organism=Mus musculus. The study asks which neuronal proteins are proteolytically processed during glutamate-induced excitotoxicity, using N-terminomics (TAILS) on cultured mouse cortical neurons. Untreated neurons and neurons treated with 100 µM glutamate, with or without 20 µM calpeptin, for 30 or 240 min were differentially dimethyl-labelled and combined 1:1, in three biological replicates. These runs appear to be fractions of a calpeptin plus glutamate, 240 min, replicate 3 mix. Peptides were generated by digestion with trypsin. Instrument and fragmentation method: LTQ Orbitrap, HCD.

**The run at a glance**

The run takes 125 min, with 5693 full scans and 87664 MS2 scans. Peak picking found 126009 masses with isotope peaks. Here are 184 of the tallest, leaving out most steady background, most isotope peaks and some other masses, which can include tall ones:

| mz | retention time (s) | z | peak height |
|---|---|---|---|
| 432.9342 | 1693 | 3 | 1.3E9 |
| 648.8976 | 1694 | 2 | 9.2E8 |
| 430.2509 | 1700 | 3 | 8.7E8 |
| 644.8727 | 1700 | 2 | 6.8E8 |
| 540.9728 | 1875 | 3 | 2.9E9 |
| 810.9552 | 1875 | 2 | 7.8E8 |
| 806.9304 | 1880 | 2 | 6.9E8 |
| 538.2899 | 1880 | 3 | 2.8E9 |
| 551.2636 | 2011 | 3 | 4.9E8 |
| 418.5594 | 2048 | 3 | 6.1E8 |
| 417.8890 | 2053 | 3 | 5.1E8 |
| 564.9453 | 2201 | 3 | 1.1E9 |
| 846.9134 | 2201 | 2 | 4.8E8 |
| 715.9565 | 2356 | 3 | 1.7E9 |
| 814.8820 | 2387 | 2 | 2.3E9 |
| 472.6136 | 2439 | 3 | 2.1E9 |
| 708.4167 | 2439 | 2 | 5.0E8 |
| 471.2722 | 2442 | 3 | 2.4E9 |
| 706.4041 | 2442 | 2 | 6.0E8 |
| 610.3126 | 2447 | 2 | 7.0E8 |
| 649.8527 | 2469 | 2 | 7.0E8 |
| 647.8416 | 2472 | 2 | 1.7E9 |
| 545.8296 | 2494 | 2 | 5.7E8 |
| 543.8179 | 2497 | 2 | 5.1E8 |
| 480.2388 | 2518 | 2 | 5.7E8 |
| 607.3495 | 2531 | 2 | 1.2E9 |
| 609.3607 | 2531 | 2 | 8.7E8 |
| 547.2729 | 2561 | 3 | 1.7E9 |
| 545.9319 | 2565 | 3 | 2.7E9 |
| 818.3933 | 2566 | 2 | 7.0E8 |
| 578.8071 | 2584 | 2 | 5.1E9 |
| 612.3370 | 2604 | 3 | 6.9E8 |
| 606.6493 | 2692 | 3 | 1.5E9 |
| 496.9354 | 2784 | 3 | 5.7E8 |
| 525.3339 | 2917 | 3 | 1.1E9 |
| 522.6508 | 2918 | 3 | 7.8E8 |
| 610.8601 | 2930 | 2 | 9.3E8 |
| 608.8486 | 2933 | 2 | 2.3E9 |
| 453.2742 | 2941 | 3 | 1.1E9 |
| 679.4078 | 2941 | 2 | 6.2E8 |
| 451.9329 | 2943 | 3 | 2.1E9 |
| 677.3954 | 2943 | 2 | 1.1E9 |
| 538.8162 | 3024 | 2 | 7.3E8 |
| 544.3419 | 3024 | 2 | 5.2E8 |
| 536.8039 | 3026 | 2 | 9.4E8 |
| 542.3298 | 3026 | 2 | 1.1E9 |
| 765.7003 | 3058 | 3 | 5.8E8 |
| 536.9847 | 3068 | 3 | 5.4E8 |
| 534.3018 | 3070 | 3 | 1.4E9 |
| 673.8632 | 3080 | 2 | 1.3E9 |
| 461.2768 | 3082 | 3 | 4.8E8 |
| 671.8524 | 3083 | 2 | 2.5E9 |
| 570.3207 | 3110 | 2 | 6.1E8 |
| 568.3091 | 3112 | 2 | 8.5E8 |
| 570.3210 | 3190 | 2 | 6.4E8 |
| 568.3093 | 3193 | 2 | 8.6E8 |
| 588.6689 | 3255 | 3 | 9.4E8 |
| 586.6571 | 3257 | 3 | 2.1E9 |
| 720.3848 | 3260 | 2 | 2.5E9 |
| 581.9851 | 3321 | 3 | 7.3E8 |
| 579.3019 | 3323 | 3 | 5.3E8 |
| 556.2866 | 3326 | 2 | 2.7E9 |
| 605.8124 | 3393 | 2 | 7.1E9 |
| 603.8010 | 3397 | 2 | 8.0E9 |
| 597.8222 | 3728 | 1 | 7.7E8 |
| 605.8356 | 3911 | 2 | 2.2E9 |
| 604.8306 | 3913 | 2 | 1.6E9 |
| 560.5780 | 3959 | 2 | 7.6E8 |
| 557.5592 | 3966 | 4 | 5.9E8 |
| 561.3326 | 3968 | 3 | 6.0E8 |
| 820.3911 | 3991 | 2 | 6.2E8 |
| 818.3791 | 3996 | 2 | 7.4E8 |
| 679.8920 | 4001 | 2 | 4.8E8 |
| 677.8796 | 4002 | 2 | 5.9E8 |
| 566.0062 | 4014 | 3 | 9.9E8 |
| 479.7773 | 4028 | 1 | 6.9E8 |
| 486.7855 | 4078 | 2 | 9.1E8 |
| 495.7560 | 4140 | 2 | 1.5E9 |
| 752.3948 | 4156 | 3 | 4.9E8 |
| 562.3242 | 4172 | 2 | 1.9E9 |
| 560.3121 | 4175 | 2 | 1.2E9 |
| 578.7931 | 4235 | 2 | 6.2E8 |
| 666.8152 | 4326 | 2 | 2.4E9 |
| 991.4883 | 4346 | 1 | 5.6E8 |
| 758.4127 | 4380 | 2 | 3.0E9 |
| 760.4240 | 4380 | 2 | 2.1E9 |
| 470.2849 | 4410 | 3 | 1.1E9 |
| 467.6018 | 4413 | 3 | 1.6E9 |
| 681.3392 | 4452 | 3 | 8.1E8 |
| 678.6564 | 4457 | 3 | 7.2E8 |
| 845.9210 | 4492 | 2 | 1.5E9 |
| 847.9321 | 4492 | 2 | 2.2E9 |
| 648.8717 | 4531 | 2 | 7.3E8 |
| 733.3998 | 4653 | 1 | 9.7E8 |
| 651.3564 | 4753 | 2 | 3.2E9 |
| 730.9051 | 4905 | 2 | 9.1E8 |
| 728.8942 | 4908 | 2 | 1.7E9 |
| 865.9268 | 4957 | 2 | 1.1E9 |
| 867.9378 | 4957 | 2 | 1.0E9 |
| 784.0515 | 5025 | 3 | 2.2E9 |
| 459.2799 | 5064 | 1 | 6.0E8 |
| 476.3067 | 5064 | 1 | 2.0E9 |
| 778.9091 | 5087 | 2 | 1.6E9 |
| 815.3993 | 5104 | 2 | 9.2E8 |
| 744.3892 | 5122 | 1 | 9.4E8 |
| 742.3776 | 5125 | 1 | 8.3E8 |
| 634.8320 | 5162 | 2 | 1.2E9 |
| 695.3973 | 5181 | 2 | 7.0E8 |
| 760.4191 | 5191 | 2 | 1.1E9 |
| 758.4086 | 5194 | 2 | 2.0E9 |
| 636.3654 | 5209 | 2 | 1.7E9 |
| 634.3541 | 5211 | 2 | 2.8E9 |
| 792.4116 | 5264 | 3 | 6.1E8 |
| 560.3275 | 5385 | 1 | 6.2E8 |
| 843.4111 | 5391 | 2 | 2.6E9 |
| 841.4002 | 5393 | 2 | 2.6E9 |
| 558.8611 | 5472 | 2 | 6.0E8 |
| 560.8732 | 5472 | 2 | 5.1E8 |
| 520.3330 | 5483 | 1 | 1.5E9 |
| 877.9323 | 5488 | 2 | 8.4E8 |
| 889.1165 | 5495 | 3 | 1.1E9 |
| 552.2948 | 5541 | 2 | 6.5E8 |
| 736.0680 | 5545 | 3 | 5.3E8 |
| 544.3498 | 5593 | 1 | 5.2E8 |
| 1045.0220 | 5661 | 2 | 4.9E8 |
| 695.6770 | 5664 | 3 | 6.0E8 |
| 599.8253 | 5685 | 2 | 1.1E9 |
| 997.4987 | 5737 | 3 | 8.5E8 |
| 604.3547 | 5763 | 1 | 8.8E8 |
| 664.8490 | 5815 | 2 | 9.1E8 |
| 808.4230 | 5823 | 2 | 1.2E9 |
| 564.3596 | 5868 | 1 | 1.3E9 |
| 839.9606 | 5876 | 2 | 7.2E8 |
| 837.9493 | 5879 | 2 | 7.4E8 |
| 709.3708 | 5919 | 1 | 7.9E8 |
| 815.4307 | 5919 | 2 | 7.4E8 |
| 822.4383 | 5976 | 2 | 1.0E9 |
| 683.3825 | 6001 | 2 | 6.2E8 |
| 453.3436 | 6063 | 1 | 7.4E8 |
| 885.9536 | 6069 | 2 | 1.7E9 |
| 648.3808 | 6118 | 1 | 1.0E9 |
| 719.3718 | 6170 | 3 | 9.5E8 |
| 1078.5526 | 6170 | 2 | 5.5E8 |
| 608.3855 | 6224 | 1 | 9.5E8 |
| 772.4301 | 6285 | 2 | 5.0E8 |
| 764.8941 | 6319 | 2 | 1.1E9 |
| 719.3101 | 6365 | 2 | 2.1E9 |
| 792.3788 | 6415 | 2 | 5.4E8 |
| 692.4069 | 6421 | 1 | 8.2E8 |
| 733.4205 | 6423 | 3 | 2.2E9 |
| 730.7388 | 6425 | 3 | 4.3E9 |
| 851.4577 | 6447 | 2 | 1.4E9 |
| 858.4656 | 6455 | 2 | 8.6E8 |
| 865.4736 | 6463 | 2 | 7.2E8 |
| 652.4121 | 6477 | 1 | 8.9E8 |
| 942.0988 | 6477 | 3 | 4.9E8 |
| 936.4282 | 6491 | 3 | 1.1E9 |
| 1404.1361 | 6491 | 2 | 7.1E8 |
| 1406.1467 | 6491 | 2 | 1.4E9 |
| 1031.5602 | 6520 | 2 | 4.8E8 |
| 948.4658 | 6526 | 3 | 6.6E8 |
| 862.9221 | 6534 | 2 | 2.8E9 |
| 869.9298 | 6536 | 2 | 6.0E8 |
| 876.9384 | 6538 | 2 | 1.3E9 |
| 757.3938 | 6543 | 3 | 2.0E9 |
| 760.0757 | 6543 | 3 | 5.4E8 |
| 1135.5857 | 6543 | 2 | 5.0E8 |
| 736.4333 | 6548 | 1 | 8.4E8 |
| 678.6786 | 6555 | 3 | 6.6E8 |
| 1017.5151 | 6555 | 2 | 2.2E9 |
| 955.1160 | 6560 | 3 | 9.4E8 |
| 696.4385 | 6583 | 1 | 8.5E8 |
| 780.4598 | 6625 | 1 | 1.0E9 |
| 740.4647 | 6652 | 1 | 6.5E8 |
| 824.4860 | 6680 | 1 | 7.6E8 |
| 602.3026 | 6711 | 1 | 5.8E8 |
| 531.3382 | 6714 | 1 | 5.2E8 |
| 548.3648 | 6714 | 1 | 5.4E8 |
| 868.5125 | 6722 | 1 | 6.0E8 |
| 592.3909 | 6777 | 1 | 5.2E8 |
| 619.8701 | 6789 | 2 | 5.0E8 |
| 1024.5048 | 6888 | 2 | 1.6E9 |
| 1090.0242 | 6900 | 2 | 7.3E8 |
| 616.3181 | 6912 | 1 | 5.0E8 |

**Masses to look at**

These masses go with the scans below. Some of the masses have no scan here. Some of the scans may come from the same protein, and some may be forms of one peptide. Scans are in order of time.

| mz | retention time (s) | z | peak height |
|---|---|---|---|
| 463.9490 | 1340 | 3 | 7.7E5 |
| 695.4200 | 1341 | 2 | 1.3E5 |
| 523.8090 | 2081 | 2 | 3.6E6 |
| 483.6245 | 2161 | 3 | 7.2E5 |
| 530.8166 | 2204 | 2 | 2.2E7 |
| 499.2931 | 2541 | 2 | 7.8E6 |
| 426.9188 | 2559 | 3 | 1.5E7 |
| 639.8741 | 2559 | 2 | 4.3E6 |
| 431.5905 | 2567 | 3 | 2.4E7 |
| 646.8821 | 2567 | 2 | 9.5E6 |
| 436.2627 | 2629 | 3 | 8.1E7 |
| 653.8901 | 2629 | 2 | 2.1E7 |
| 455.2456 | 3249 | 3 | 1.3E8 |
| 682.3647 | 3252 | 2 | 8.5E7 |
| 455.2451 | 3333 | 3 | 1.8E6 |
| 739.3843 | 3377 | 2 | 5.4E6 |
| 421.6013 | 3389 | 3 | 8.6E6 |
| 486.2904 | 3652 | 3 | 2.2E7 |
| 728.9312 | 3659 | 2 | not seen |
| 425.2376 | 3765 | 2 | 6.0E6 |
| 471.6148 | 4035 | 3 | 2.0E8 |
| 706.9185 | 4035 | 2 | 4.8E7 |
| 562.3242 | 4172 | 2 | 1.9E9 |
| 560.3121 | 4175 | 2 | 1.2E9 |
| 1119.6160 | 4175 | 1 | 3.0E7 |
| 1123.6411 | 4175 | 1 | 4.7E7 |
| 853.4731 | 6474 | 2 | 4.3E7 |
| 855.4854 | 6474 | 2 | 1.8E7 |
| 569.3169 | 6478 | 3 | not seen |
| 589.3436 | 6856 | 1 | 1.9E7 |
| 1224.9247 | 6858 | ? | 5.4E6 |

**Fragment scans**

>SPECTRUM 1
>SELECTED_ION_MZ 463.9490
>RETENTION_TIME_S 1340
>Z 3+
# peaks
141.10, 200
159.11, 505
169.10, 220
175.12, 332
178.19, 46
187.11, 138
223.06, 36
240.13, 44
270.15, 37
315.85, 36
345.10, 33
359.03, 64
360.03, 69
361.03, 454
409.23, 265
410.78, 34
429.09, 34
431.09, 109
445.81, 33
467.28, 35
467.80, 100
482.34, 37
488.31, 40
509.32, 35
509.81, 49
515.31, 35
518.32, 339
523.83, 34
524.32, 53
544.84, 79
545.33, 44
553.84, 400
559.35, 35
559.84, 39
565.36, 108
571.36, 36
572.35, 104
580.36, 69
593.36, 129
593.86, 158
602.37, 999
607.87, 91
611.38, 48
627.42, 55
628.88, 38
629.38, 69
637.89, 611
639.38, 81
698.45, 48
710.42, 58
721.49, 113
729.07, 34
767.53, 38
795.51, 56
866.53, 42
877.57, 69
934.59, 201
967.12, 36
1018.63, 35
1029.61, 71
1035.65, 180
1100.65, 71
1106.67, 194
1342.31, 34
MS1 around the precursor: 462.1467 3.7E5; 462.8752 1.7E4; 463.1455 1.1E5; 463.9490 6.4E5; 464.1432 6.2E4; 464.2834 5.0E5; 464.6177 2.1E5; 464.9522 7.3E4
Call: [Dimethyl]-SAPATGGVK[Dimethyl]K[Dimethyl]PHR
Posterior probability: 90%
From: Histone H3.1 (H3c1, P68433) (or a close relative)
Peak labels: {"602.37": "y(11)++", "637.89": "y(12)++", "159.11": "a(2)", "553.84": "y(10)++", "518.32": "y(9)++", "175.12": "y(1)", "409.23": "y(3)", "169.10": "b(2)-H2O", "934.59": "y(8)", "1106.67": "y(10)", "1035.65": "y(9)", "593.86": "y(11)-NH3++", "187.11": "b(2)", "593.36": "y(11)-H2O++", "721.49": "y(5)", "565.36": "y(4)", "467.80": "y(8)++", "544.84": "y(10)-H2O++", "877.57": "y(7)", "509.81": "y(9)-NH3++", "240.13": "internal-APA", "545.33": "y(10)-NH3++", "628.88": "y(12)-H2O++", "270.15": "internal-PAT", "509.32": "y(9)-H2O++", "410.78": "y(6)++"}

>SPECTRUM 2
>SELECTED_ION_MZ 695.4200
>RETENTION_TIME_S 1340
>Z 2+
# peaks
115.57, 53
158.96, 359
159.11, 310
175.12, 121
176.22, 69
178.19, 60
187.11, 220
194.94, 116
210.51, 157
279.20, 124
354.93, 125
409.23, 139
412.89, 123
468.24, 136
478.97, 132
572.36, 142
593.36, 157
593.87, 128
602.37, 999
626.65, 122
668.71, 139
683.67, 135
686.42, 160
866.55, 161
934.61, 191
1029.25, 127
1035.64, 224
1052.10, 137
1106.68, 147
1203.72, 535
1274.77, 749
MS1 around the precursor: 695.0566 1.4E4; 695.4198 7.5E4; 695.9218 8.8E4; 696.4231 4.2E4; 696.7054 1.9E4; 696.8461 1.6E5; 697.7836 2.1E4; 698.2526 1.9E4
Same neutral mass as scan 1, in a different charge state and at about the same time. Recurring here: that scan's b(2), y(1), y(3), y(9), y(10) and y(11)++.
Call: [Dimethyl]-SAPATGGVK[Dimethyl]K[Dimethyl]PHR
Posterior probability: 90%
From: Histone H3.1 (H3c1, P68433) (or a close relative)
Peak labels: {"602.37": "y(11)++", "1274.77": "y(12)", "1203.72": "y(11)", "159.11": "a(2)", "1035.64": "y(9)", "187.11": "b(2)", "686.42": "parent-H2O++", "593.36": "y(11)-H2O++", "1106.68": "y(10)", "409.23": "y(3)", "175.12": "y(1)"}

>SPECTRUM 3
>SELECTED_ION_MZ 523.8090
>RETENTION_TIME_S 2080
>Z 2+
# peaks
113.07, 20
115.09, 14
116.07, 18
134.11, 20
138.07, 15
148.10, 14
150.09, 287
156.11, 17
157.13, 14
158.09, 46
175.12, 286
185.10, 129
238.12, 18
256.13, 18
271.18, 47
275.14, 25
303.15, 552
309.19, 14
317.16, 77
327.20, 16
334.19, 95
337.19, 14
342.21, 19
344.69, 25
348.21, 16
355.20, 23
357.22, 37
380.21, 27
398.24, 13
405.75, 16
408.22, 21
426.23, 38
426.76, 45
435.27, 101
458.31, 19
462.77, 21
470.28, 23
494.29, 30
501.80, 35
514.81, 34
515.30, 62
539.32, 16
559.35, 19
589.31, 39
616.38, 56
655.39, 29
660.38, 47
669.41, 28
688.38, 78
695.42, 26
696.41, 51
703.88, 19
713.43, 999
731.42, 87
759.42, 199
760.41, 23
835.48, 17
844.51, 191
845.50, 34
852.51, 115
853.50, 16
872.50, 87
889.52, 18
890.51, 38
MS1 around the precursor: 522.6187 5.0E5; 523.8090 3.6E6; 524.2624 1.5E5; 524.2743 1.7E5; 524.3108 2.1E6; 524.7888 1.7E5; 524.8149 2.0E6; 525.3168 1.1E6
Call: YR[Methyl]PGTVALR
Posterior probability: 25%
From: Histone H3.1 (H3c1, P68433) (or a close relative), if the peptide is right
Peak labels: {"713.43": "y(7)", "175.12": "y(1)", "759.42": "b(7)", "844.51": "a(8)", "334.19": "b(2)", "872.50": "b(8)", "731.42": "a(7)", "688.38": "b(6)", "317.16": "b(2)-NH3", "515.30": "parent-NH3++", "616.38": "y(6)", "696.41": "y(7)-NH3", "660.38": "a(6)", "271.18": "y(2)-NH3", "158.09": "y(1)-NH3", "589.31": "b(5)", "357.22": "y(7)++", "514.81": "parent-H2O++", "380.21": "b(7)++", "695.42": "y(7)-H2O", "344.69": "b(6)++", "355.20": "internal-PGTV", "342.21": "y(3)-NH3", "458.31": "y(4)", "559.35": "y(5)", "238.12": "internal-PGT-H2O", "256.13": "internal-PGT", "348.21": "y(7)-H2O++", "539.32": "internal-PGTVAL"}

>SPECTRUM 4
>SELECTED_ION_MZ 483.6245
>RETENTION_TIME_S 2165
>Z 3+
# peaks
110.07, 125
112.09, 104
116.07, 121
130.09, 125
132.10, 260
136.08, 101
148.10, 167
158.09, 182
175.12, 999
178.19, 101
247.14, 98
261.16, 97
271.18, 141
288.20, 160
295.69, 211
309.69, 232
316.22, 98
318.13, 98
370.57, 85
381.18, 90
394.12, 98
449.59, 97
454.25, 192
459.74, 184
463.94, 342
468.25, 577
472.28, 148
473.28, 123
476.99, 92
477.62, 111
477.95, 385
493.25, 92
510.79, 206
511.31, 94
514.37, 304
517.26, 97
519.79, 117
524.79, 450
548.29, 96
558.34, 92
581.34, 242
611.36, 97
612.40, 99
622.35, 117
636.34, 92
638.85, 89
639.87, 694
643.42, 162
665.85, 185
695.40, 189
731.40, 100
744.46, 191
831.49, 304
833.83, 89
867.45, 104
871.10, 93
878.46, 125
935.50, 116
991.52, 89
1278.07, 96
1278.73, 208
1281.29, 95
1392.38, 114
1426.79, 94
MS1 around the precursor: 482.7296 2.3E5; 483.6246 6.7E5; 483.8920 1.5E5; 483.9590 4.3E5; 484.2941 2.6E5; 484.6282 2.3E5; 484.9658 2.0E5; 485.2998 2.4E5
Call: RYQK[Trimethyl]STELLIR
Posterior probability: 85%
From: Histone H3.1 (H3c1, P68433) (or a close relative)
Peak labels: {"175.12": "y(1)", "468.25": "b(7)++", "524.79": "b(8)++", "477.95": "parent-NH3+++", "514.37": "y(4)", "831.49": "y(7)", "581.34": "b(9)++", "309.69": "b(4)++", "744.46": "y(6)", "459.74": "b(7)-NH3++", "158.09": "y(1)-NH3", "643.42": "y(5)", "288.20": "y(2)", "271.18": "y(2)-NH3", "935.50": "b(7)", "477.62": "parent-H2O+++", "112.09": "imm R-NH3", "136.08": "imm Y", "318.13": "internal-STE"}

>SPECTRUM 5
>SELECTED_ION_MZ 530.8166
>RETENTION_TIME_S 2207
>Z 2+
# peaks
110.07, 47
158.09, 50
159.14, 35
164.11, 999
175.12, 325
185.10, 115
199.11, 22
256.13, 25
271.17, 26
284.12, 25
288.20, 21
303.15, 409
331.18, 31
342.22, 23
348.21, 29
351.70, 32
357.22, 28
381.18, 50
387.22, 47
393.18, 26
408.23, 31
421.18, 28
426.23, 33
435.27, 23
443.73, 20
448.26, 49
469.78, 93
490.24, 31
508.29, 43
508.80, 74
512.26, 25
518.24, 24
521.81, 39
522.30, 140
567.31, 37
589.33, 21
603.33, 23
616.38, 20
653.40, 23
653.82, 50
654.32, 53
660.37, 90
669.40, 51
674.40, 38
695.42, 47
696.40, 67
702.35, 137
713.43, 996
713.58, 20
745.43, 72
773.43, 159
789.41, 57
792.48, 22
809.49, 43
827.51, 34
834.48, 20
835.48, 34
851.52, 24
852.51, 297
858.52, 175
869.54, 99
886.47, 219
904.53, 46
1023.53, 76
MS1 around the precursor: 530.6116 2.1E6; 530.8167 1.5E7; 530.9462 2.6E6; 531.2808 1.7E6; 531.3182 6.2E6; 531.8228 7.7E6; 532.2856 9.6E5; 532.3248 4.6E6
Call: [Dimethyl]-YRPGTVALR
Posterior probability: 90%
From: Histone H3.1 (H3c1, P68433) (or a close relative)
Peak labels: {"164.11": "a(1)", "713.43": "y(7)", "175.12": "y(1)", "852.51": "y(8)-NH3", "773.43": "b(7)", "522.30": "parent-NH3++", "869.54": "y(8)", "745.43": "a(7)", "696.40": "y(7)-NH3", "158.09": "y(1)-NH3", "695.42": "y(7)-H2O", "387.22": "b(7)++", "521.81": "parent-H2O++", "426.23": "internal-PGTVA", "351.70": "b(6)++", "331.18": "b(2)-NH3", "348.21": "b(2)", "357.22": "y(7)++", "271.17": "y(2)-NH3", "256.13": "internal-PGT", "851.52": "y(8)-H2O", "603.33": "b(5)", "435.27": "y(8)++", "342.22": "y(3)-NH3", "288.20": "y(2)", "616.38": "y(6)"}

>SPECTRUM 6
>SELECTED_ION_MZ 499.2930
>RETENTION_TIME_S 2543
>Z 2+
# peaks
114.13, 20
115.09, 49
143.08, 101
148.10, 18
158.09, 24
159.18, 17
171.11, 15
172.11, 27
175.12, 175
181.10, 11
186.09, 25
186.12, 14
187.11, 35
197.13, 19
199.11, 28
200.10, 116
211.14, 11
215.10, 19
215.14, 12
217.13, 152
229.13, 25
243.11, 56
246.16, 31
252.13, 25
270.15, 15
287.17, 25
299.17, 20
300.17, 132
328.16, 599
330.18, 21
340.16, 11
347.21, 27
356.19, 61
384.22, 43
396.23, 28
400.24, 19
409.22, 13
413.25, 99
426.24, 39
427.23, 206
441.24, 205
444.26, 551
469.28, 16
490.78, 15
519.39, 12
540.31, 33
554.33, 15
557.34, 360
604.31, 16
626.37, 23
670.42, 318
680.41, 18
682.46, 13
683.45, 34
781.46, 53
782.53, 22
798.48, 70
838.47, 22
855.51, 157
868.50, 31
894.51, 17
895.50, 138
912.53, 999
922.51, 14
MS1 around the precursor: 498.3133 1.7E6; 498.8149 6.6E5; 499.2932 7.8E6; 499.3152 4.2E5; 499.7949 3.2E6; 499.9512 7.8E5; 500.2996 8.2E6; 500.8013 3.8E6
Call: [Dimethyl]-GGGQIIPTAR
Posterior probability: 90%
From: Elongation factor 2 (Eef2, P58252) (or a close relative)
Peak labels: {"912.53": "y(9)", "328.16": "b(4)", "444.26": "y(4)", "557.34": "y(5)", "670.42": "y(6)", "427.23": "y(4)-NH3", "441.24": "b(5)", "175.12": "y(1)", "855.51": "y(8)", "895.50": "y(9)-NH3", "300.17": "a(4)", "200.10": "b(3)", "143.08": "b(2)", "413.25": "a(5)", "798.48": "y(7)", "356.19": "internal-GGQI", "243.11": "internal-GGQ", "781.46": "y(7)-NH3", "115.09": "a(2)", "426.24": "y(4)-H2O", "540.31": "y(5)-NH3", "246.16": "y(2)", "199.11": "internal-PT", "347.21": "y(3)", "172.11": "a(3)", "186.09": "internal-GQ", "252.13": "internal-PTA-H2O", "229.13": "y(2)-NH3", "158.09": "y(1)-NH3", "838.47": "y(8)-NH3", "330.18": "y(3)-NH3", "299.17": "internal-GQI", "894.51": "y(9)-H2O", "490.78": "parent-NH3++", "171.11": "internal-PT-CO", "554.33": "b(6)", "270.15": "internal-PTA", "181.10": "internal-PT-H2O", "211.14": "internal-IP"}

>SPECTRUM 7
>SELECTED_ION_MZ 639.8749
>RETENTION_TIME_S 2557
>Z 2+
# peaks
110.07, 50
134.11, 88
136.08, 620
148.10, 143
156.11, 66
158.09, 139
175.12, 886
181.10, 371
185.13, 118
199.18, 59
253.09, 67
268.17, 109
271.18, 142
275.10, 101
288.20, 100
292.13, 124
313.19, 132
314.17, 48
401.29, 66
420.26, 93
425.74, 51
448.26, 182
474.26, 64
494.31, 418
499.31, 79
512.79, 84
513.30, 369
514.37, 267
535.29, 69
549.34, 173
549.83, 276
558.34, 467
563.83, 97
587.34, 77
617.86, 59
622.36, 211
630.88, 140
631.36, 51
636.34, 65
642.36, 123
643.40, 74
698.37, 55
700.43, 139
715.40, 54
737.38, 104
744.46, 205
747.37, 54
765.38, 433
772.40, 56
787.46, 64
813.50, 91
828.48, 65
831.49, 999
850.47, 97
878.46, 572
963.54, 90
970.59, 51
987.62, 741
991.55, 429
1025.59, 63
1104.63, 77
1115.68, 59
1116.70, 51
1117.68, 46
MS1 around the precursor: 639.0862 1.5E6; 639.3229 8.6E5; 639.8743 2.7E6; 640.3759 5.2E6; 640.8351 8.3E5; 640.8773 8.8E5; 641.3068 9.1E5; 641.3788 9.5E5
Relative to scan 4, the neutral mass is about 170.12 Da lighter. Shared peaks include that scan's y(1), y(2), y(4), y(6) and y(7). Moved by the same mass: that scan's b(7) to 765.38 (b(6) here).
Call: YQK[Dimethyl]STELLIR
Posterior probability: 90%
From: Histone H3.1 (H3c1, P68433) (or a close relative)
Peak labels: {"831.49": "y(7)", "175.12": "y(1)", "987.62": "y(8)", "136.08": "imm Y", "878.46": "b(7)", "558.34": "y(9)++", "765.38": "b(6)", "991.55": "b(8)", "494.31": "y(8)++", "549.83": "y(9)-NH3++", "514.37": "y(4)", "744.46": "y(6)", "448.26": "b(3)", "549.34": "y(9)-H2O++", "271.18": "y(2)-NH3", "158.09": "y(1)-NH3", "292.13": "b(2)", "737.38": "a(6)", "275.10": "b(2)-NH3", "288.20": "y(2)", "850.47": "a(7)", "420.26": "a(3)", "1104.63": "b(9)", "535.29": "b(4)", "401.29": "y(3)", "636.34": "b(5)", "474.26": "internal-K[Dimethyl]STE", "1115.68": "y(9)", "747.37": "b(6)-H2O", "970.59": "y(8)-NH3", "631.36": "parent-NH3++"}

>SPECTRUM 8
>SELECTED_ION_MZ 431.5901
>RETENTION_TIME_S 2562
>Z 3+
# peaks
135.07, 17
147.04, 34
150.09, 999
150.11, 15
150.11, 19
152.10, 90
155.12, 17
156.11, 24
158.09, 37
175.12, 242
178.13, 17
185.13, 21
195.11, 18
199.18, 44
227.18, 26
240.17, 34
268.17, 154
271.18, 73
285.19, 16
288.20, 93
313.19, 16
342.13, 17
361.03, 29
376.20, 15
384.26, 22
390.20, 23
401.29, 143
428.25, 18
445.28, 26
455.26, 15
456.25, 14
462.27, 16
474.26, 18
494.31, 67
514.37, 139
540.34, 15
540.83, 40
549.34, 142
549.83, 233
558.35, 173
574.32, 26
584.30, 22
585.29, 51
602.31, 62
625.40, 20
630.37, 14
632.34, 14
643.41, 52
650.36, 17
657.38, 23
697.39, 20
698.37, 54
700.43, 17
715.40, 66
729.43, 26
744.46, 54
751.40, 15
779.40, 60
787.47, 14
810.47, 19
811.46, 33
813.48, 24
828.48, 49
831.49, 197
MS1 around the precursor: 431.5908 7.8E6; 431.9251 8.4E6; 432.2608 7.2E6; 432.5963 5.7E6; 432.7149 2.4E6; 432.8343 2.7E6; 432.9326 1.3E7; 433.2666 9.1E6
Relative to scan 4, this peptide measures about 156.10 Da lighter. Recurring here: scan 4's y(1), y(2), y(4), y(5), y(6) and y(7). Shifted by that mass, divided by the ion's charge: that scan's b(7) to 779.40 (b(6) here), b(7)++ to 390.20 (b(6)++ here).
Call: YQK[Trimethyl]STELLIR
Posterior probability: 85%
From: Histone H3.1 (H3c1, P68433) (or a close relative)
Peak labels: {"175.12": "y(1)", "831.49": "y(7)", "401.29": "y(3)", "514.37": "y(4)", "288.20": "y(2)", "271.18": "y(2)-NH3", "779.40": "b(6)", "744.46": "y(6)", "643.41": "y(5)", "158.09": "y(1)-NH3", "813.48": "y(7)-H2O", "390.20": "b(6)++", "384.26": "y(3)-NH3", "625.40": "y(5)-H2O", "462.27": "b(3)", "751.40": "a(6)", "632.34": "b(5)-H2O"}

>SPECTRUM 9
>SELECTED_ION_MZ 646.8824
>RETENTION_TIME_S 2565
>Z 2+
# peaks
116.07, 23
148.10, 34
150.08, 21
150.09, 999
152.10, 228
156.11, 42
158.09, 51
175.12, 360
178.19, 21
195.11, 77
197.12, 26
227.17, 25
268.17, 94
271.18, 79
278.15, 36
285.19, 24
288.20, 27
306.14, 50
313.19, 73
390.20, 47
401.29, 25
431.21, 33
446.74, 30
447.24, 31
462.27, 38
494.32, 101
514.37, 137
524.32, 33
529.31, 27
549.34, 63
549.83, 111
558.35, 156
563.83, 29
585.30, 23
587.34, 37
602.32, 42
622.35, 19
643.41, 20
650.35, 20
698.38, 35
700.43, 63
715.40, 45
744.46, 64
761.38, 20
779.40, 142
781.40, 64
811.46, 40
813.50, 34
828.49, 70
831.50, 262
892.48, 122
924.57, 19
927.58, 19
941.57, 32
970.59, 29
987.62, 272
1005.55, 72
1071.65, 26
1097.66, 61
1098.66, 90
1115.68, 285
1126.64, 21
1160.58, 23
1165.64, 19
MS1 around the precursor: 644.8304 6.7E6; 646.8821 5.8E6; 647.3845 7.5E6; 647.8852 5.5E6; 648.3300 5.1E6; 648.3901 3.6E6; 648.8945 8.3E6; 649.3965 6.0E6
Call: YQK[Trimethyl]STELLIR
Posterior probability: 50%
From: Histone H3.1 (H3c1, P68433) (or a close relative), if the peptide is right
Peak labels: {"175.12": "y(1)", "831.50": "y(7)", "779.40": "b(6)", "514.37": "y(4)", "892.48": "b(7)", "271.18": "y(2)-NH3", "1005.55": "b(8)", "744.46": "y(6)", "158.09": "y(1)-NH3", "390.20": "b(6)++", "462.27": "b(3)", "431.21": "internal-STEL", "447.24": "b(7)++ isotope", "446.74": "b(7)++", "288.20": "y(2)", "401.29": "y(3)", "650.35": "b(5)", "761.38": "b(6)-H2O", "643.41": "y(5)", "622.35": "a(5)"}

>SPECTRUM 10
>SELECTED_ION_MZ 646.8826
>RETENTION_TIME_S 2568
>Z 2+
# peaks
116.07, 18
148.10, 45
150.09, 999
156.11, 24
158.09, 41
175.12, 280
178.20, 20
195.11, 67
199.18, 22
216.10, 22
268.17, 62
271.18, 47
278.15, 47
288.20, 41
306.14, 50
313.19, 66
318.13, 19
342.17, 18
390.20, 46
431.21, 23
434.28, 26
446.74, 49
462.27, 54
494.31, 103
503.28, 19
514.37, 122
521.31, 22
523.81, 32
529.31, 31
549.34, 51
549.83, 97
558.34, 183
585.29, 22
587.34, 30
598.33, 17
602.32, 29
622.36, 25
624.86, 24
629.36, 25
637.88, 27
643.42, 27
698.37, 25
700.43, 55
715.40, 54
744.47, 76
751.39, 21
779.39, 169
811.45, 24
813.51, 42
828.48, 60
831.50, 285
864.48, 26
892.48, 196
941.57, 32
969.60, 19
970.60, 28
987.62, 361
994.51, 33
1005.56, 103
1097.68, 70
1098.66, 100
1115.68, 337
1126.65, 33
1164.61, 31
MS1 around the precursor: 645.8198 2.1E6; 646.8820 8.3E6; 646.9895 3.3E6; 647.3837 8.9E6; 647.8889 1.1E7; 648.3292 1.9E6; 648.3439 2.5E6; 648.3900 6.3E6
The same neutral mass as scan 8, at another charge and at about the same time. The peaks in common include scan 8's b(6), b(6)++, y(1), y(2), y(4), y(5), y(6) and y(7).
Call: YQK[Trimethyl]STELLIR
Posterior probability: 65%
From: Histone H3.1 (H3c1, P68433) (or a close relative), if the peptide is right
Peak labels: {"831.50": "y(7)", "175.12": "y(1)", "892.48": "b(7)", "779.39": "b(6)", "514.37": "y(4)", "1005.56": "b(8)", "744.47": "y(6)", "462.27": "b(3)", "446.74": "b(7)++", "271.18": "y(2)-NH3", "390.20": "b(6)++", "158.09": "y(1)-NH3", "288.20": "y(2)", "643.42": "y(5)", "637.88": "parent-H2O++", "434.28": "a(3)", "864.48": "a(7)", "431.21": "internal-STEL", "503.28": "b(8)++", "318.13": "internal-STE"}

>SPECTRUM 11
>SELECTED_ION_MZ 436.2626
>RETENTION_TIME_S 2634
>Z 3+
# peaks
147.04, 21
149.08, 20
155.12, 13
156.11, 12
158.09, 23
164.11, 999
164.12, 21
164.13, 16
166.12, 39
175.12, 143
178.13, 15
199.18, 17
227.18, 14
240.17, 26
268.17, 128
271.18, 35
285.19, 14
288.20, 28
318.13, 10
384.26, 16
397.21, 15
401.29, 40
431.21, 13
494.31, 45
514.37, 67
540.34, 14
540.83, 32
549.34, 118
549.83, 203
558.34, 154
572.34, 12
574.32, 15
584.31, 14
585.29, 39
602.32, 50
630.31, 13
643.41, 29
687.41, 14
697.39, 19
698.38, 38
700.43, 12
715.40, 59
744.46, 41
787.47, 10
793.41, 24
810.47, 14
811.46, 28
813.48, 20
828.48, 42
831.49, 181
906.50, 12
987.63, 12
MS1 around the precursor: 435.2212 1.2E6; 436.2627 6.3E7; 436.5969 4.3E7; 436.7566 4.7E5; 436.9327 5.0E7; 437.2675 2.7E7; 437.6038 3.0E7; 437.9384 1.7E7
Relative to scan 7, this peptide measures about 28.03 Da heavier. The peaks in common include scan 7's y(2), y(3), y(4), y(6), y(7), y(8), y(8)++ and y(9)++. Moved by the same mass: that scan's b(6) to 793.41, b(7) to 906.50.
Call: [Dimethyl]-YQK[Dimethyl]STELLIR
Posterior probability: 90%
From: Histone H3.1 (H3c1, P68433) (or a close relative)
Peak labels: {"164.11": "a(1)", "549.83": "y(9)-NH3++", "831.49": "y(7)", "558.34": "y(9)++", "175.12": "y(1)", "549.34": "y(9)-H2O++", "514.37": "y(4)", "494.31": "y(8)++", "744.46": "y(6)", "401.29": "y(3)", "271.18": "y(2)-NH3", "643.41": "y(5)", "288.20": "y(2)", "793.41": "b(6)", "158.09": "y(1)-NH3", "813.48": "y(7)-H2O", "199.18": "internal-LL-CO", "384.26": "y(3)-NH3", "397.21": "b(6)++", "227.18": "internal-LL", "285.19": "internal-QK[Dimethyl]", "431.21": "internal-STEL", "906.50": "b(7)", "987.63": "y(8)", "318.13": "internal-STE"}

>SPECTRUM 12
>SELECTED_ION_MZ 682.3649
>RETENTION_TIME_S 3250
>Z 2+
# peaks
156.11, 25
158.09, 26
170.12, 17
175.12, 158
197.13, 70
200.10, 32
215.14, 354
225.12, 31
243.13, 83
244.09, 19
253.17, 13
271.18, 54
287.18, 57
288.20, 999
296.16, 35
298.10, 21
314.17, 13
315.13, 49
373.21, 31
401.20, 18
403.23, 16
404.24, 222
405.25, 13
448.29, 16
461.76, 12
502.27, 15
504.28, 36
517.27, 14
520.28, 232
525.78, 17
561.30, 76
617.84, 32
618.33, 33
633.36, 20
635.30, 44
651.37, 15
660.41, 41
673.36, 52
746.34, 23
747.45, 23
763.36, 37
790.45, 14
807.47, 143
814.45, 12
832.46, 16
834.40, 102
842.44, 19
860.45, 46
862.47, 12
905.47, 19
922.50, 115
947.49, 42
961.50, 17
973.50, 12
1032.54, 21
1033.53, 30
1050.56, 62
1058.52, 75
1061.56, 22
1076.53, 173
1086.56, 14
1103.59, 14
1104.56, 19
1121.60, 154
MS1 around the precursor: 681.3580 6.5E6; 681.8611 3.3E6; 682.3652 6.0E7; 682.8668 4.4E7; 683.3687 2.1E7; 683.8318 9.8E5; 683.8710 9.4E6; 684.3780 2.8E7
Call: EIAQDFK[Dimethyl]TDLR
Posterior probability: 90%
From: Histone H3.1 (H3c1, P68433) (or a close relative)
Peak labels: {"288.20": "y(2)", "215.14": "a(2)", "520.28": "internal-DFK[Dimethyl]T", "404.24": "y(6)++", "1076.53": "b(9)", "175.12": "y(1)", "1121.60": "y(9)", "807.47": "y(6)", "922.50": "y(7)", "243.13": "b(2)", "561.30": "y(9)++", "1058.52": "b(9)-H2O", "1050.56": "y(8)", "271.18": "y(2)-NH3", "673.36": "parent-H2O++", "315.13": "internal-AQD", "860.45": "b(7)", "660.41": "y(5)", "504.28": "y(4)", "296.16": "b(3)-H2O", "200.10": "internal-AQ", "617.84": "y(10)++", "373.21": "internal-K[Dimethyl]TD", "225.12": "b(2)-H2O", "1033.53": "y(8)-NH3", "158.09": "y(1)-NH3", "1032.54": "y(8)-H2O", "244.09": "internal-QD", "1104.56": "y(9)-NH3", "842.44": "b(7)-H2O", "905.47": "y(7)-NH3", "525.78": "y(8)++", "961.50": "b(8)", "403.23": "y(3)", "832.46": "a(7)", "790.45": "y(6)-NH3", "1103.59": "y(9)-H2O", "517.27": "y(8)-NH3++", "405.25": "internal-FK[Dimethyl]T", "314.17": "b(3)", "461.76": "y(7)++"}

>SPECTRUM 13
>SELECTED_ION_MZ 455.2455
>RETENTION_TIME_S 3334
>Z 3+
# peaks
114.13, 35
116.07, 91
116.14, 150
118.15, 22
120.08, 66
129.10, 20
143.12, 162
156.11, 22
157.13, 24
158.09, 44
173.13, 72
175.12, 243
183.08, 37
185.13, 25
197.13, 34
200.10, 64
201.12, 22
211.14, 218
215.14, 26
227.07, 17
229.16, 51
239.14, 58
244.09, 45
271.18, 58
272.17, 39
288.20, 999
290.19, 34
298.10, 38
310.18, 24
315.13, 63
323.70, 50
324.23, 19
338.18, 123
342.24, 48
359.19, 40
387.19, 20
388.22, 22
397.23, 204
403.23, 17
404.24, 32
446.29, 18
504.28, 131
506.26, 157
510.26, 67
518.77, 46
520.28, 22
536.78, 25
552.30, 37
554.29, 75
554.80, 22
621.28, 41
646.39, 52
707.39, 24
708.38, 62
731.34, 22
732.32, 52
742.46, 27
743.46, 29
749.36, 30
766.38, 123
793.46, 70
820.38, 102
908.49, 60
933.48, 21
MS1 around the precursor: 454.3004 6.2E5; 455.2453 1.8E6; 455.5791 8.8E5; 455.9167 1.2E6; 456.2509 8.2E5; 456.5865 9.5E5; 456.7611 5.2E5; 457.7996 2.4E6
Same neutral mass as scan 12, at another charge. A modification may sit on another residue here, which would move the fragments between the two sites. Shared peaks include that scan's y(1), y(2), y(3) and y(4).
Call: E[Methyl]IAQDFK[Methyl]TDLR
Posterior probability: 90%
From: Histone H3.1 (H3c1, P68433) (or a close relative)
Peak labels: {"288.20": "y(2)", "175.12": "y(1)", "397.23": "y(6)++", "506.26": "internal-DFK[Methyl]T", "504.28": "y(4)", "116.07": "a(1)", "554.29": "y(9)++", "793.46": "y(6)", "510.26": "y(8)-NH3++", "120.08": "imm F", "200.10": "internal-AQ", "315.13": "internal-AQD", "908.49": "y(7)", "271.18": "y(2)-NH3", "239.14": "b(2)-H2O", "646.39": "y(5)", "229.16": "a(2)", "323.70": "y(5)++", "518.77": "y(8)++", "244.09": "internal-QD", "158.09": "y(1)-NH3", "359.19": "internal-K[Methyl]TD", "290.19": "internal-FK[Methyl]", "185.13": "internal-IA", "157.13": "internal-IA-CO", "310.18": "b(3)-H2O", "388.22": "y(6)-H2O++", "403.23": "y(3)"}

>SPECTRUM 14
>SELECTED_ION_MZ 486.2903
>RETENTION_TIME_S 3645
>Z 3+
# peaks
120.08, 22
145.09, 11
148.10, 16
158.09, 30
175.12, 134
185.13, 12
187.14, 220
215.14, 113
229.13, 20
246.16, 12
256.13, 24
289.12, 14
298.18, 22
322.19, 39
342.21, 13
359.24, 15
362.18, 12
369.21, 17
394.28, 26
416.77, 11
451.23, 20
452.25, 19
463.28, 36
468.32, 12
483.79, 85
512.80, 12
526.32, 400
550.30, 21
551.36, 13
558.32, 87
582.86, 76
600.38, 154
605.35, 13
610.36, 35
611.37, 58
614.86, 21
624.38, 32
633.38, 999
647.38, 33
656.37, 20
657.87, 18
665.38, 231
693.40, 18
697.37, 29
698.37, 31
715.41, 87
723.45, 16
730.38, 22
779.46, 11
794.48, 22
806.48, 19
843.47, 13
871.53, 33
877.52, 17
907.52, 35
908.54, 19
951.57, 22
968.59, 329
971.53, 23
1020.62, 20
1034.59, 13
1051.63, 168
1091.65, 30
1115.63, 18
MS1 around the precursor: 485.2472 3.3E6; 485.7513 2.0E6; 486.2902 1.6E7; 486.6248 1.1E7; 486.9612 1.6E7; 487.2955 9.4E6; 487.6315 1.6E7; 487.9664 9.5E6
Call: [Dimethyl]-VTIM[Oxidation]PK[Dimethyl]DIQLAR
Posterior probability: 90%
From: Histone H3.1 (H3c1, P68433) (or a close relative)
Peak labels: {"633.38": "y(11)-CH4SO++", "526.32": "y(9)-CH4SO++", "968.59": "y(8)", "665.38": "y(11)++", "1051.63": "y(9)-CH4SO", "600.38": "y(5)", "175.12": "y(1)", "715.41": "y(6)", "558.32": "y(9)++", "582.86": "y(10)-CH4SO++", "871.53": "y(7)", "158.09": "y(1)-NH3", "951.57": "y(8)-NH3", "614.86": "y(10)++", "656.37": "y(11)-H2O++", "229.13": "y(2)-NH3", "1115.63": "y(9)", "369.21": "internal-PK[Dimethyl]D", "359.24": "y(3)", "342.21": "y(3)-NH3", "362.18": "internal-TIM[Oxidation]", "246.16": "y(2)"}

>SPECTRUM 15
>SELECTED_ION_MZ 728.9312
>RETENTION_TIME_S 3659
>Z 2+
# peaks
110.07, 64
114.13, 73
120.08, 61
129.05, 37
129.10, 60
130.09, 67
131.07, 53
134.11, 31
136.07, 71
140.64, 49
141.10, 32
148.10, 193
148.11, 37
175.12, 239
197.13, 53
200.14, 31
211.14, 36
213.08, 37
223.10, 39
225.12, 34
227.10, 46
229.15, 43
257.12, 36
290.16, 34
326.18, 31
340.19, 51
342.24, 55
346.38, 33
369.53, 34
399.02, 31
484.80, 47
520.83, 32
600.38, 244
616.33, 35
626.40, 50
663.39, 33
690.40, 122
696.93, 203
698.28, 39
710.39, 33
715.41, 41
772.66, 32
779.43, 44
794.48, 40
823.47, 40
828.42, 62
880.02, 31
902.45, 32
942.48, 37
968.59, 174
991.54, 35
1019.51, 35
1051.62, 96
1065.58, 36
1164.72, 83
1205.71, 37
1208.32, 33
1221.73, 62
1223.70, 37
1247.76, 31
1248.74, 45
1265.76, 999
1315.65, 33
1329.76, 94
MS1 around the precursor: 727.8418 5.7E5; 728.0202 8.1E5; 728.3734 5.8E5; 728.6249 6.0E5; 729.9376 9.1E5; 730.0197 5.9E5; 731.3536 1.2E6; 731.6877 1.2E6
The same neutral mass as scan 14, at another charge and at about the same time. Recurring here: that scan's y(1), y(5), y(6) and y(8).
Call: [Dimethyl]-VTIM[Oxidation]PK[Dimethyl]DIQLAR
Posterior probability: 90%
From: Histone H3.1 (H3c1, P68433) (or a close relative)
Peak labels: {"1265.76": "y(11)-CH4SO", "600.38": "y(5)", "175.12": "y(1)", "696.93": "parent-CH4SO++", "968.59": "y(8)", "1329.76": "y(11)", "1164.72": "y(10)-CH4SO", "342.24": "b(3)", "484.80": "y(8)++", "229.15": "b(2)", "715.41": "y(6)", "211.14": "b(2)-H2O"}

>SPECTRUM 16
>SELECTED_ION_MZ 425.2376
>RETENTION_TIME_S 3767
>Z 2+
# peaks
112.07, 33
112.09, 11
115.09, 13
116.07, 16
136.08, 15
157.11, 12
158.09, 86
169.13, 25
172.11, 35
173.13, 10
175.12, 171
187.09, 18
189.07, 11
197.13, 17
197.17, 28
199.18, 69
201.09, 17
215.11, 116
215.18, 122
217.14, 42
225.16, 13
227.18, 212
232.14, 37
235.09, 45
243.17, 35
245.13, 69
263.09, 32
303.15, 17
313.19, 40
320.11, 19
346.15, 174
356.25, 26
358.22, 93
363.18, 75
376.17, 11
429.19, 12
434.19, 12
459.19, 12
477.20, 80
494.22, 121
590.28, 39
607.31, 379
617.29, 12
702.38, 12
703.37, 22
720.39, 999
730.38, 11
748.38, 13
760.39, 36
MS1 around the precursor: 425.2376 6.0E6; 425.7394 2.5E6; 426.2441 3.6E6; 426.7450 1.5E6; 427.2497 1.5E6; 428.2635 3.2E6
Call: [Dimethyl]-TILMMGR
Posterior probability: 90%
From: Elongation factor 2 (Eef2, P58252)
Peak labels: {"720.39": "y(6)", "607.31": "y(5)", "227.18": "internal-IL", "346.15": "y(3)-NH3", "175.12": "y(1)", "215.18": "a(2)", "494.22": "y(4)", "215.11": "y(2)-NH3", "358.22": "internal-ILM", "158.09": "y(1)-NH3", "477.20": "y(4)-NH3", "363.18": "y(3)", "199.18": "internal-IL-CO", "245.13": "internal-LM", "235.09": "internal-MM-CO", "217.14": "internal-LM-CO", "590.28": "y(5)-NH3", "232.14": "y(2)", "243.17": "b(2)", "263.09": "internal-MM", "356.25": "b(3)", "703.37": "y(6)-NH3", "320.11": "internal-MMG", "225.16": "b(2)-H2O", "157.11": "y(1)-H2O", "112.09": "imm R-NH3", "189.07": "internal-MG", "376.17": "internal-LMM"}

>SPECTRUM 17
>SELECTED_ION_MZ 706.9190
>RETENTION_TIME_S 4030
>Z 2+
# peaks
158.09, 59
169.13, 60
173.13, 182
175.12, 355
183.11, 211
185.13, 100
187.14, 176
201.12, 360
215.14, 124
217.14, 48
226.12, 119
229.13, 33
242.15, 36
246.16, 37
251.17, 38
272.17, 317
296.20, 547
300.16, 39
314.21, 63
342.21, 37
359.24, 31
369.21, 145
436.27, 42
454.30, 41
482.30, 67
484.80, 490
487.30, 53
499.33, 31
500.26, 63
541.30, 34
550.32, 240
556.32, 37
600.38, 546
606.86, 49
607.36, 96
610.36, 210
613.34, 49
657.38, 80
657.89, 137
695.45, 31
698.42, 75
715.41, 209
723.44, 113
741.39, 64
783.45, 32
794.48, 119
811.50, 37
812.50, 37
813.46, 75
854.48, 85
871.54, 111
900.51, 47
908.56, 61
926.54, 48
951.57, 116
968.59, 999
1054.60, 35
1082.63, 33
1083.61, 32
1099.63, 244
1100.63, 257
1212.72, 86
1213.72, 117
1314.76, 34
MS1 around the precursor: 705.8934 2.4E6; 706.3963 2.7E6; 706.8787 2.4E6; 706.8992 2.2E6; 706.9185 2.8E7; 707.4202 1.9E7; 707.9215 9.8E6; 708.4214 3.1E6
Against scan 15, this peptide measures about 44.02 Da lighter. Recurring here: scan 15's y(1), y(5), y(6), y(8) and y(8)++.
Call: VTIMPK[Dimethyl]DIQLAR
Posterior probability: 90%
From: Histone H3.1 (H3c1, P68433) (or a close relative)
Peak labels: {"968.59": "y(8)", "296.20": "b(3)-H2O", "600.38": "y(5)", "484.80": "y(8)++", "201.12": "b(2)", "175.12": "y(1)", "1100.63": "y(9) isotope", "1099.63": "y(9)", "550.32": "y(9)++", "183.11": "b(2)-H2O", "610.36": "internal-PK[Dimethyl]DIQ", "715.41": "y(6)", "173.13": "a(2)", "187.14": "internal-TI-CO", "369.21": "internal-PK[Dimethyl]D", "215.14": "internal-TI", "1213.72": "y(10) isotope", "951.57": "y(8)-NH3", "723.44": "internal-PK[Dimethyl]DIQL", "871.54": "y(7)", "185.13": "internal-LA", "1212.72": "y(10)", "657.38": "y(11)++", "813.46": "b(7)", "482.30": "internal-PK[Dimethyl]DI", "500.26": "internal-MPK[Dimethyl]D", "314.21": "b(3)", "158.09": "y(1)-NH3", "487.30": "y(4)", "606.86": "y(10)++", "926.54": "b(8)", "436.27": "y(7)++", "246.16": "y(2)", "342.21": "y(3)-NH3", "242.15": "internal-IQ", "1054.60": "b(9)", "229.13": "y(2)-NH3", "359.24": "y(3)"}

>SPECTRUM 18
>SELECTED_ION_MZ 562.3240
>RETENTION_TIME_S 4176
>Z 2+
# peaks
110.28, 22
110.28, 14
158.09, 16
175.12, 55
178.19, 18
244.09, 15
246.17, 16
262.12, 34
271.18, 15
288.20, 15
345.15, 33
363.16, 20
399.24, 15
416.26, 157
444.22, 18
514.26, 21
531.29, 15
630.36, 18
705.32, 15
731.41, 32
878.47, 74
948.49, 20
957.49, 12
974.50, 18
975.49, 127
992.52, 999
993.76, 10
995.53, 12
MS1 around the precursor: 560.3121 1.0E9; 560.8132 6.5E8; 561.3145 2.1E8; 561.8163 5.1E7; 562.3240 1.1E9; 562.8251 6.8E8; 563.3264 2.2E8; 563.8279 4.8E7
Call: [Dimethyl:2H(4)]-VNFTVDQIR
Posterior probability: 90%
From: Elongation factor 2 (Eef2, P58252)
Peak labels: {"992.52": "y(8)", "416.26": "y(3)", "975.49": "y(8)-NH3", "878.47": "y(7)", "175.12": "y(1)", "262.12": "internal-NF", "345.15": "internal-NFT-H2O", "731.41": "y(6)", "514.26": "y(4)-NH3", "363.16": "internal-NFT", "974.50": "y(8)-H2O", "630.36": "y(5)", "246.17": "b(2)", "158.09": "y(1)-NH3", "399.24": "y(3)-NH3", "531.29": "y(4)", "244.09": "internal-DQ", "288.20": "y(2)", "271.18": "y(2)-NH3"}

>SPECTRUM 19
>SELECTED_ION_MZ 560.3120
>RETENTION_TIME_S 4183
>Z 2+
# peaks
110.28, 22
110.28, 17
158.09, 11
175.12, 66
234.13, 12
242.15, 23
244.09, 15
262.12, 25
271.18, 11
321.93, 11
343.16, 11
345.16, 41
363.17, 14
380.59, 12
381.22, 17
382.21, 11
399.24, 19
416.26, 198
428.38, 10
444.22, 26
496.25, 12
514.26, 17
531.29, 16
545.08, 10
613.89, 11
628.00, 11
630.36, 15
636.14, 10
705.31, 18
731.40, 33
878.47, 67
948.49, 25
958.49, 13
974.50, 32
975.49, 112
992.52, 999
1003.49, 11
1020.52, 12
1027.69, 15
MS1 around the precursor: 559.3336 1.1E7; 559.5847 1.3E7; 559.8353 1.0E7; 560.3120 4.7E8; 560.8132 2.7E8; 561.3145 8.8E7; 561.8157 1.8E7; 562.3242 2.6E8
Compared with scan 18, this peptide measures about 4.02 Da lighter. The peaks in common include scan 18's y(1), y(3), y(4), y(6), y(7) and y(8). Shifted by that mass: scan 18's b(2) to 242.15.
Call: [Dimethyl]-VNFTVDQIR
Posterior probability: 90%
From: Elongation factor 2 (Eef2, P58252)
Peak labels: {"992.52": "y(8)", "416.26": "y(3)", "975.49": "y(8)-NH3", "878.47": "y(7)", "175.12": "y(1)", "345.16": "internal-NFT-H2O", "731.40": "y(6)", "974.50": "y(8)-H2O", "262.12": "internal-NF", "242.15": "b(2)", "399.24": "y(3)-NH3", "514.26": "y(4)-NH3", "531.29": "y(4)", "244.09": "internal-DQ", "363.17": "internal-NFT", "234.13": "internal-NF-CO", "158.09": "y(1)-NH3", "271.18": "y(2)-NH3"}

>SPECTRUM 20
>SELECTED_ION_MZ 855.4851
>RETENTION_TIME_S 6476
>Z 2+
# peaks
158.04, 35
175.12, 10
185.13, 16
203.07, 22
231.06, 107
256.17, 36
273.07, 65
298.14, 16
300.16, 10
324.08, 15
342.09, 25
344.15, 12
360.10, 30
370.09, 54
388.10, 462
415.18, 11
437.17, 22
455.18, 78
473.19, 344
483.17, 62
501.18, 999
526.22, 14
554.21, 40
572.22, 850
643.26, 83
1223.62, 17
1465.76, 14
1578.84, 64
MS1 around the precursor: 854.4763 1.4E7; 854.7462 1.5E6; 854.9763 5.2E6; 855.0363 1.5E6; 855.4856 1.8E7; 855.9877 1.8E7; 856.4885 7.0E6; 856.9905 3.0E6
Call: [Dimethyl:2H(4)]-VLLESEQFLTELTR
Posterior probability: 40%
From: Signal recognition particle 14 kDa protein (Srp14, P16254), if the peptide is right
Peak labels: {"1578.84": "y(13)", "1223.62": "y(10)", "1465.76": "y(12)", "175.12": "y(1)"}

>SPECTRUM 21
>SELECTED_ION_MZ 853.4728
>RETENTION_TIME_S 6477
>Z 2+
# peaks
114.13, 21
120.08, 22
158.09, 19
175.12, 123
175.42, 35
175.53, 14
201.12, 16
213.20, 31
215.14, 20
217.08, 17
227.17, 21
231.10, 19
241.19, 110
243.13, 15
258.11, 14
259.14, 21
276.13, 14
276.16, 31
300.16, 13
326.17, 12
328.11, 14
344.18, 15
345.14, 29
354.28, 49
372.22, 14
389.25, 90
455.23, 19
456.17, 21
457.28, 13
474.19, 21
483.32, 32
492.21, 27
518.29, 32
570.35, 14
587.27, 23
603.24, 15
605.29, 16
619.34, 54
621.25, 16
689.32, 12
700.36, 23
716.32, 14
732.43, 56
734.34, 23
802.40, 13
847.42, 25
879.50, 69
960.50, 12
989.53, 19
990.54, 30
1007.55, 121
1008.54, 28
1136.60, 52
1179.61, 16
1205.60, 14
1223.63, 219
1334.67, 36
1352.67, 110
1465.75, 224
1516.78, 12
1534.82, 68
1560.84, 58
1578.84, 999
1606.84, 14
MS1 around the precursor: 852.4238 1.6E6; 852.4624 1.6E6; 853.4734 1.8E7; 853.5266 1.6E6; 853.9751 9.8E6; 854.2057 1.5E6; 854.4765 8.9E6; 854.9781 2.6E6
Call: [Dimethyl]-VLLESEQFLTELTR
Posterior probability: 90%
From: Signal recognition particle 14 kDa protein (Srp14, P16254)
Peak labels: {"1578.84": "y(13)", "1465.75": "y(12)", "1223.63": "y(10)", "175.12": "y(1)", "1007.55": "y(8)", "241.19": "b(2)", "1352.67": "y(11)", "389.25": "y(3)", "879.50": "y(7)", "1560.84": "y(13)-H2O", "732.43": "y(6)", "619.34": "y(5)", "1136.60": "y(9)", "354.28": "b(3)", "1334.67": "y(11)-H2O", "483.32": "b(4)", "518.29": "y(4)", "213.20": "a(2)", "276.16": "y(2)", "345.14": "internal-SEQ", "492.21": "internal-SEQF", "120.08": "imm F", "259.14": "y(2)-NH3", "227.17": "internal-LL", "215.14": "internal-LT", "158.09": "y(1)-NH3", "217.08": "internal-ES", "344.18": "internal-LTE", "243.13": "internal-LE", "372.22": "y(3)-NH3", "570.35": "b(5)", "276.13": "internal-QF", "258.11": "internal-EQ"}

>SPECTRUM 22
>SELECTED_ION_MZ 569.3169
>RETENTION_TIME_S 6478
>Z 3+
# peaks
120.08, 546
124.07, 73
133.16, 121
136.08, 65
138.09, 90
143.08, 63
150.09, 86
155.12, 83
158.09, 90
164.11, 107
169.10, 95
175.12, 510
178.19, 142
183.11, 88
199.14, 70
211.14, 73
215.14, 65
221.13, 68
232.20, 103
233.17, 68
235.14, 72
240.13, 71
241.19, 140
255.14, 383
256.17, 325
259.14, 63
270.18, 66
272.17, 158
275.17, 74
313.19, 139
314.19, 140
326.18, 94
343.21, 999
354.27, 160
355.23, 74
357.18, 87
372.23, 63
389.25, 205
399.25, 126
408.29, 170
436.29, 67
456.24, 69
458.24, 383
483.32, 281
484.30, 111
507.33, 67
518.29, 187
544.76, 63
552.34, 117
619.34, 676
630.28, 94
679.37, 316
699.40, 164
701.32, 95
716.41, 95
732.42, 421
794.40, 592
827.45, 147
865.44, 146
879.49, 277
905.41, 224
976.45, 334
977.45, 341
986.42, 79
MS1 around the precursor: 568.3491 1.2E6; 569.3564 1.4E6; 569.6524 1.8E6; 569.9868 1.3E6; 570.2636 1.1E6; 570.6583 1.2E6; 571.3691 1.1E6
The same neutral mass as scan 21, in a different charge state and at about the same time. The peaks in common include scan 21's b(3), b(4), y(1), y(3), y(4), y(5), y(6) and y(7).
Call: [Dimethyl]-VLLESEQFLTELTR
Posterior probability: 90%
From: Signal recognition particle 14 kDa protein (Srp14, P16254)
Peak labels: {"619.34": "y(5)", "120.08": "imm F", "175.12": "y(1)", "732.42": "y(6)", "483.32": "b(4)", "879.49": "y(7)", "389.25": "y(3)", "518.29": "y(4)", "699.40": "b(6)", "354.27": "b(3)", "827.45": "b(7)", "241.19": "b(2)", "552.34": "b(5)-H2O", "158.09": "y(1)-NH3", "259.14": "y(2)-NH3", "372.23": "y(3)-NH3"}

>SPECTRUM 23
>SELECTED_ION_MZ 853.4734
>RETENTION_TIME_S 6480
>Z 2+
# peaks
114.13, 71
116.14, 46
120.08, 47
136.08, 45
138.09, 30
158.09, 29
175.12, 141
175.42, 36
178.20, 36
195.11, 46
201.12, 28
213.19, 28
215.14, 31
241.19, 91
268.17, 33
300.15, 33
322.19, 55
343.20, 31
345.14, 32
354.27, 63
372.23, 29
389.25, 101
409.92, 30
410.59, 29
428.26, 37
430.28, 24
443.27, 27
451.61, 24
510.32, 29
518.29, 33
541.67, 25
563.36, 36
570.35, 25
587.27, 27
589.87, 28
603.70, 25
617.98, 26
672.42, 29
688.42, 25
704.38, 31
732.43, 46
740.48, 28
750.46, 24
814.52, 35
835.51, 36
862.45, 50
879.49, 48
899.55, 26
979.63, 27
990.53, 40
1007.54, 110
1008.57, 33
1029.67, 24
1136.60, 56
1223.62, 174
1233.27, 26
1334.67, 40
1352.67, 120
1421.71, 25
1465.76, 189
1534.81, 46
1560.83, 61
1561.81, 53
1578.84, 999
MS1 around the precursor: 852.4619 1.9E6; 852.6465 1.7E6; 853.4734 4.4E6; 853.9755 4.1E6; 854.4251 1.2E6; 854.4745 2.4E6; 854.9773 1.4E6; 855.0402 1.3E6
The same precursor as scan 21 and at about the same time. Shared peaks include that scan's y(4), y(6), y(7), y(9), y(10), y(11), y(12) and y(13).
Call: [Dimethyl]-VLLESEQFLTELTR
Posterior probability: 90%
From: Signal recognition particle 14 kDa protein (Srp14, P16254)
Peak labels: {"1578.84": "y(13)", "1465.76": "y(12)", "1223.62": "y(10)", "175.12": "y(1)", "1352.67": "y(11)", "389.25": "y(3)", "241.19": "b(2)", "354.27": "b(3)", "1560.83": "y(13)-H2O", "1136.60": "y(9)", "1561.81": "y(13)-NH3", "879.49": "y(7)", "120.08": "imm F", "732.43": "y(6)", "990.53": "y(8)-NH3", "1334.67": "y(11)-H2O", "518.29": "y(4)", "215.14": "internal-LT", "372.23": "y(3)-NH3", "158.09": "y(1)-NH3", "213.19": "a(2)", "570.35": "b(5)"}

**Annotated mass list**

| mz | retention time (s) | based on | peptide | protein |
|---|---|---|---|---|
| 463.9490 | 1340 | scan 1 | [Dimethyl]-SAPATGGVK[Dimethyl]K[Dimethyl]PHR | H3c1 (or a close relative) |
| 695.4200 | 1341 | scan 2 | [Dimethyl]-SAPATGGVK[Dimethyl]K[Dimethyl]PHR | H3c1 (or a close relative) |
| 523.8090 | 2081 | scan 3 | YR[Methyl]PGTVALR (only a guess) | H3c1 (or a close relative), if the peptide is right |
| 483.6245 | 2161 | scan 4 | RYQK[Trimethyl]STELLIR | H3c1 (or a close relative) |
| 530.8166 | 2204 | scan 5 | [Dimethyl]-YRPGTVALR | H3c1 (or a close relative) |
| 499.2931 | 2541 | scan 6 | [Dimethyl]-GGGQIIPTAR | Eef2 (or a close relative) |
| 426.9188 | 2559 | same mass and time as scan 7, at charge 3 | YQK[Dimethyl]STELLIR | H3c1 (or a close relative) |
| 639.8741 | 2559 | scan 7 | YQK[Dimethyl]STELLIR | H3c1 (or a close relative) |
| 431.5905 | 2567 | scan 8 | YQK[Trimethyl]STELLIR | H3c1 (or a close relative) |
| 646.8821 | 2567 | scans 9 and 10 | YQK[Trimethyl]STELLIR (uncertain) | H3c1 (or a close relative), if the peptide is right |
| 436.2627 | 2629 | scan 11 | [Dimethyl]-YQK[Dimethyl]STELLIR | H3c1 (or a close relative) |
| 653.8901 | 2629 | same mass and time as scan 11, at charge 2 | [Dimethyl]-YQK[Dimethyl]STELLIR | H3c1 (or a close relative) |
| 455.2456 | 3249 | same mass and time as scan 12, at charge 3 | EIAQDFK[Dimethyl]TDLR | H3c1 (or a close relative) |
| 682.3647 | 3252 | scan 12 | EIAQDFK[Dimethyl]TDLR | H3c1 (or a close relative) |
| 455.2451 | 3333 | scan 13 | E[Methyl]IAQDFK[Methyl]TDLR | H3c1 (or a close relative) |
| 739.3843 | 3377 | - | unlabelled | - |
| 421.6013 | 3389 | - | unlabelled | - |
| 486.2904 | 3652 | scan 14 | [Dimethyl]-VTIM[Oxidation]PK[Dimethyl]DIQLAR | H3c1 (or a close relative) |
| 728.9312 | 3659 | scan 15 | [Dimethyl]-VTIM[Oxidation]PK[Dimethyl]DIQLAR | H3c1 (or a close relative) |
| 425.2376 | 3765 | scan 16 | [Dimethyl]-TILMMGR | Eef2 |
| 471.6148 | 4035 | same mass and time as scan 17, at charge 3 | VTIMPK[Dimethyl]DIQLAR | H3c1 (or a close relative) |
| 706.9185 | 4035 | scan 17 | VTIMPK[Dimethyl]DIQLAR | H3c1 (or a close relative) |
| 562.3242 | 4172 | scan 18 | [Dimethyl:2H(4)]-VNFTVDQIR | Eef2 |
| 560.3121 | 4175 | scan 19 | [Dimethyl]-VNFTVDQIR | Eef2 |
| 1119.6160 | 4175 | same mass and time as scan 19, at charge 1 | [Dimethyl]-VNFTVDQIR | Eef2 |
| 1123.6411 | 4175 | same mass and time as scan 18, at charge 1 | [Dimethyl:2H(4)]-VNFTVDQIR | Eef2 |
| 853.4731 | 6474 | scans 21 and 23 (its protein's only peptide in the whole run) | [Dimethyl]-VLLESEQFLTELTR | Srp14 (rests on one peptide) |
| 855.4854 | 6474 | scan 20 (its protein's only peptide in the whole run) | [Dimethyl:2H(4)]-VLLESEQFLTELTR (only a guess) | Srp14, if the peptide is right (rests on one peptide) |
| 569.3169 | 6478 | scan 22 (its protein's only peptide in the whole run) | [Dimethyl]-VLLESEQFLTELTR | Srp14 (rests on one peptide) |
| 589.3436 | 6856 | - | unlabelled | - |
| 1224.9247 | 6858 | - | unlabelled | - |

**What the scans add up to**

- Scans 1, 2, 4, 5, 7, 8, 11, 12, 13, 14, 15 and 17: 6 peptides of Histone H3.1 (H3c1, P68433). These scans cover residues 29-50, 54-64, 74-84 and 118-129 of its 136 residues. Each could also come from a close relative. Scans 3, 9 and 10 may belong here too.
- Scans 6, 16, 18 and 19: 3 peptides of Elongation factor 2 (Eef2, P58252). These scans cover residues 2-10, 450-456 and 717-726 of its 858 residues. 1 of the peptides could also come from a close relative.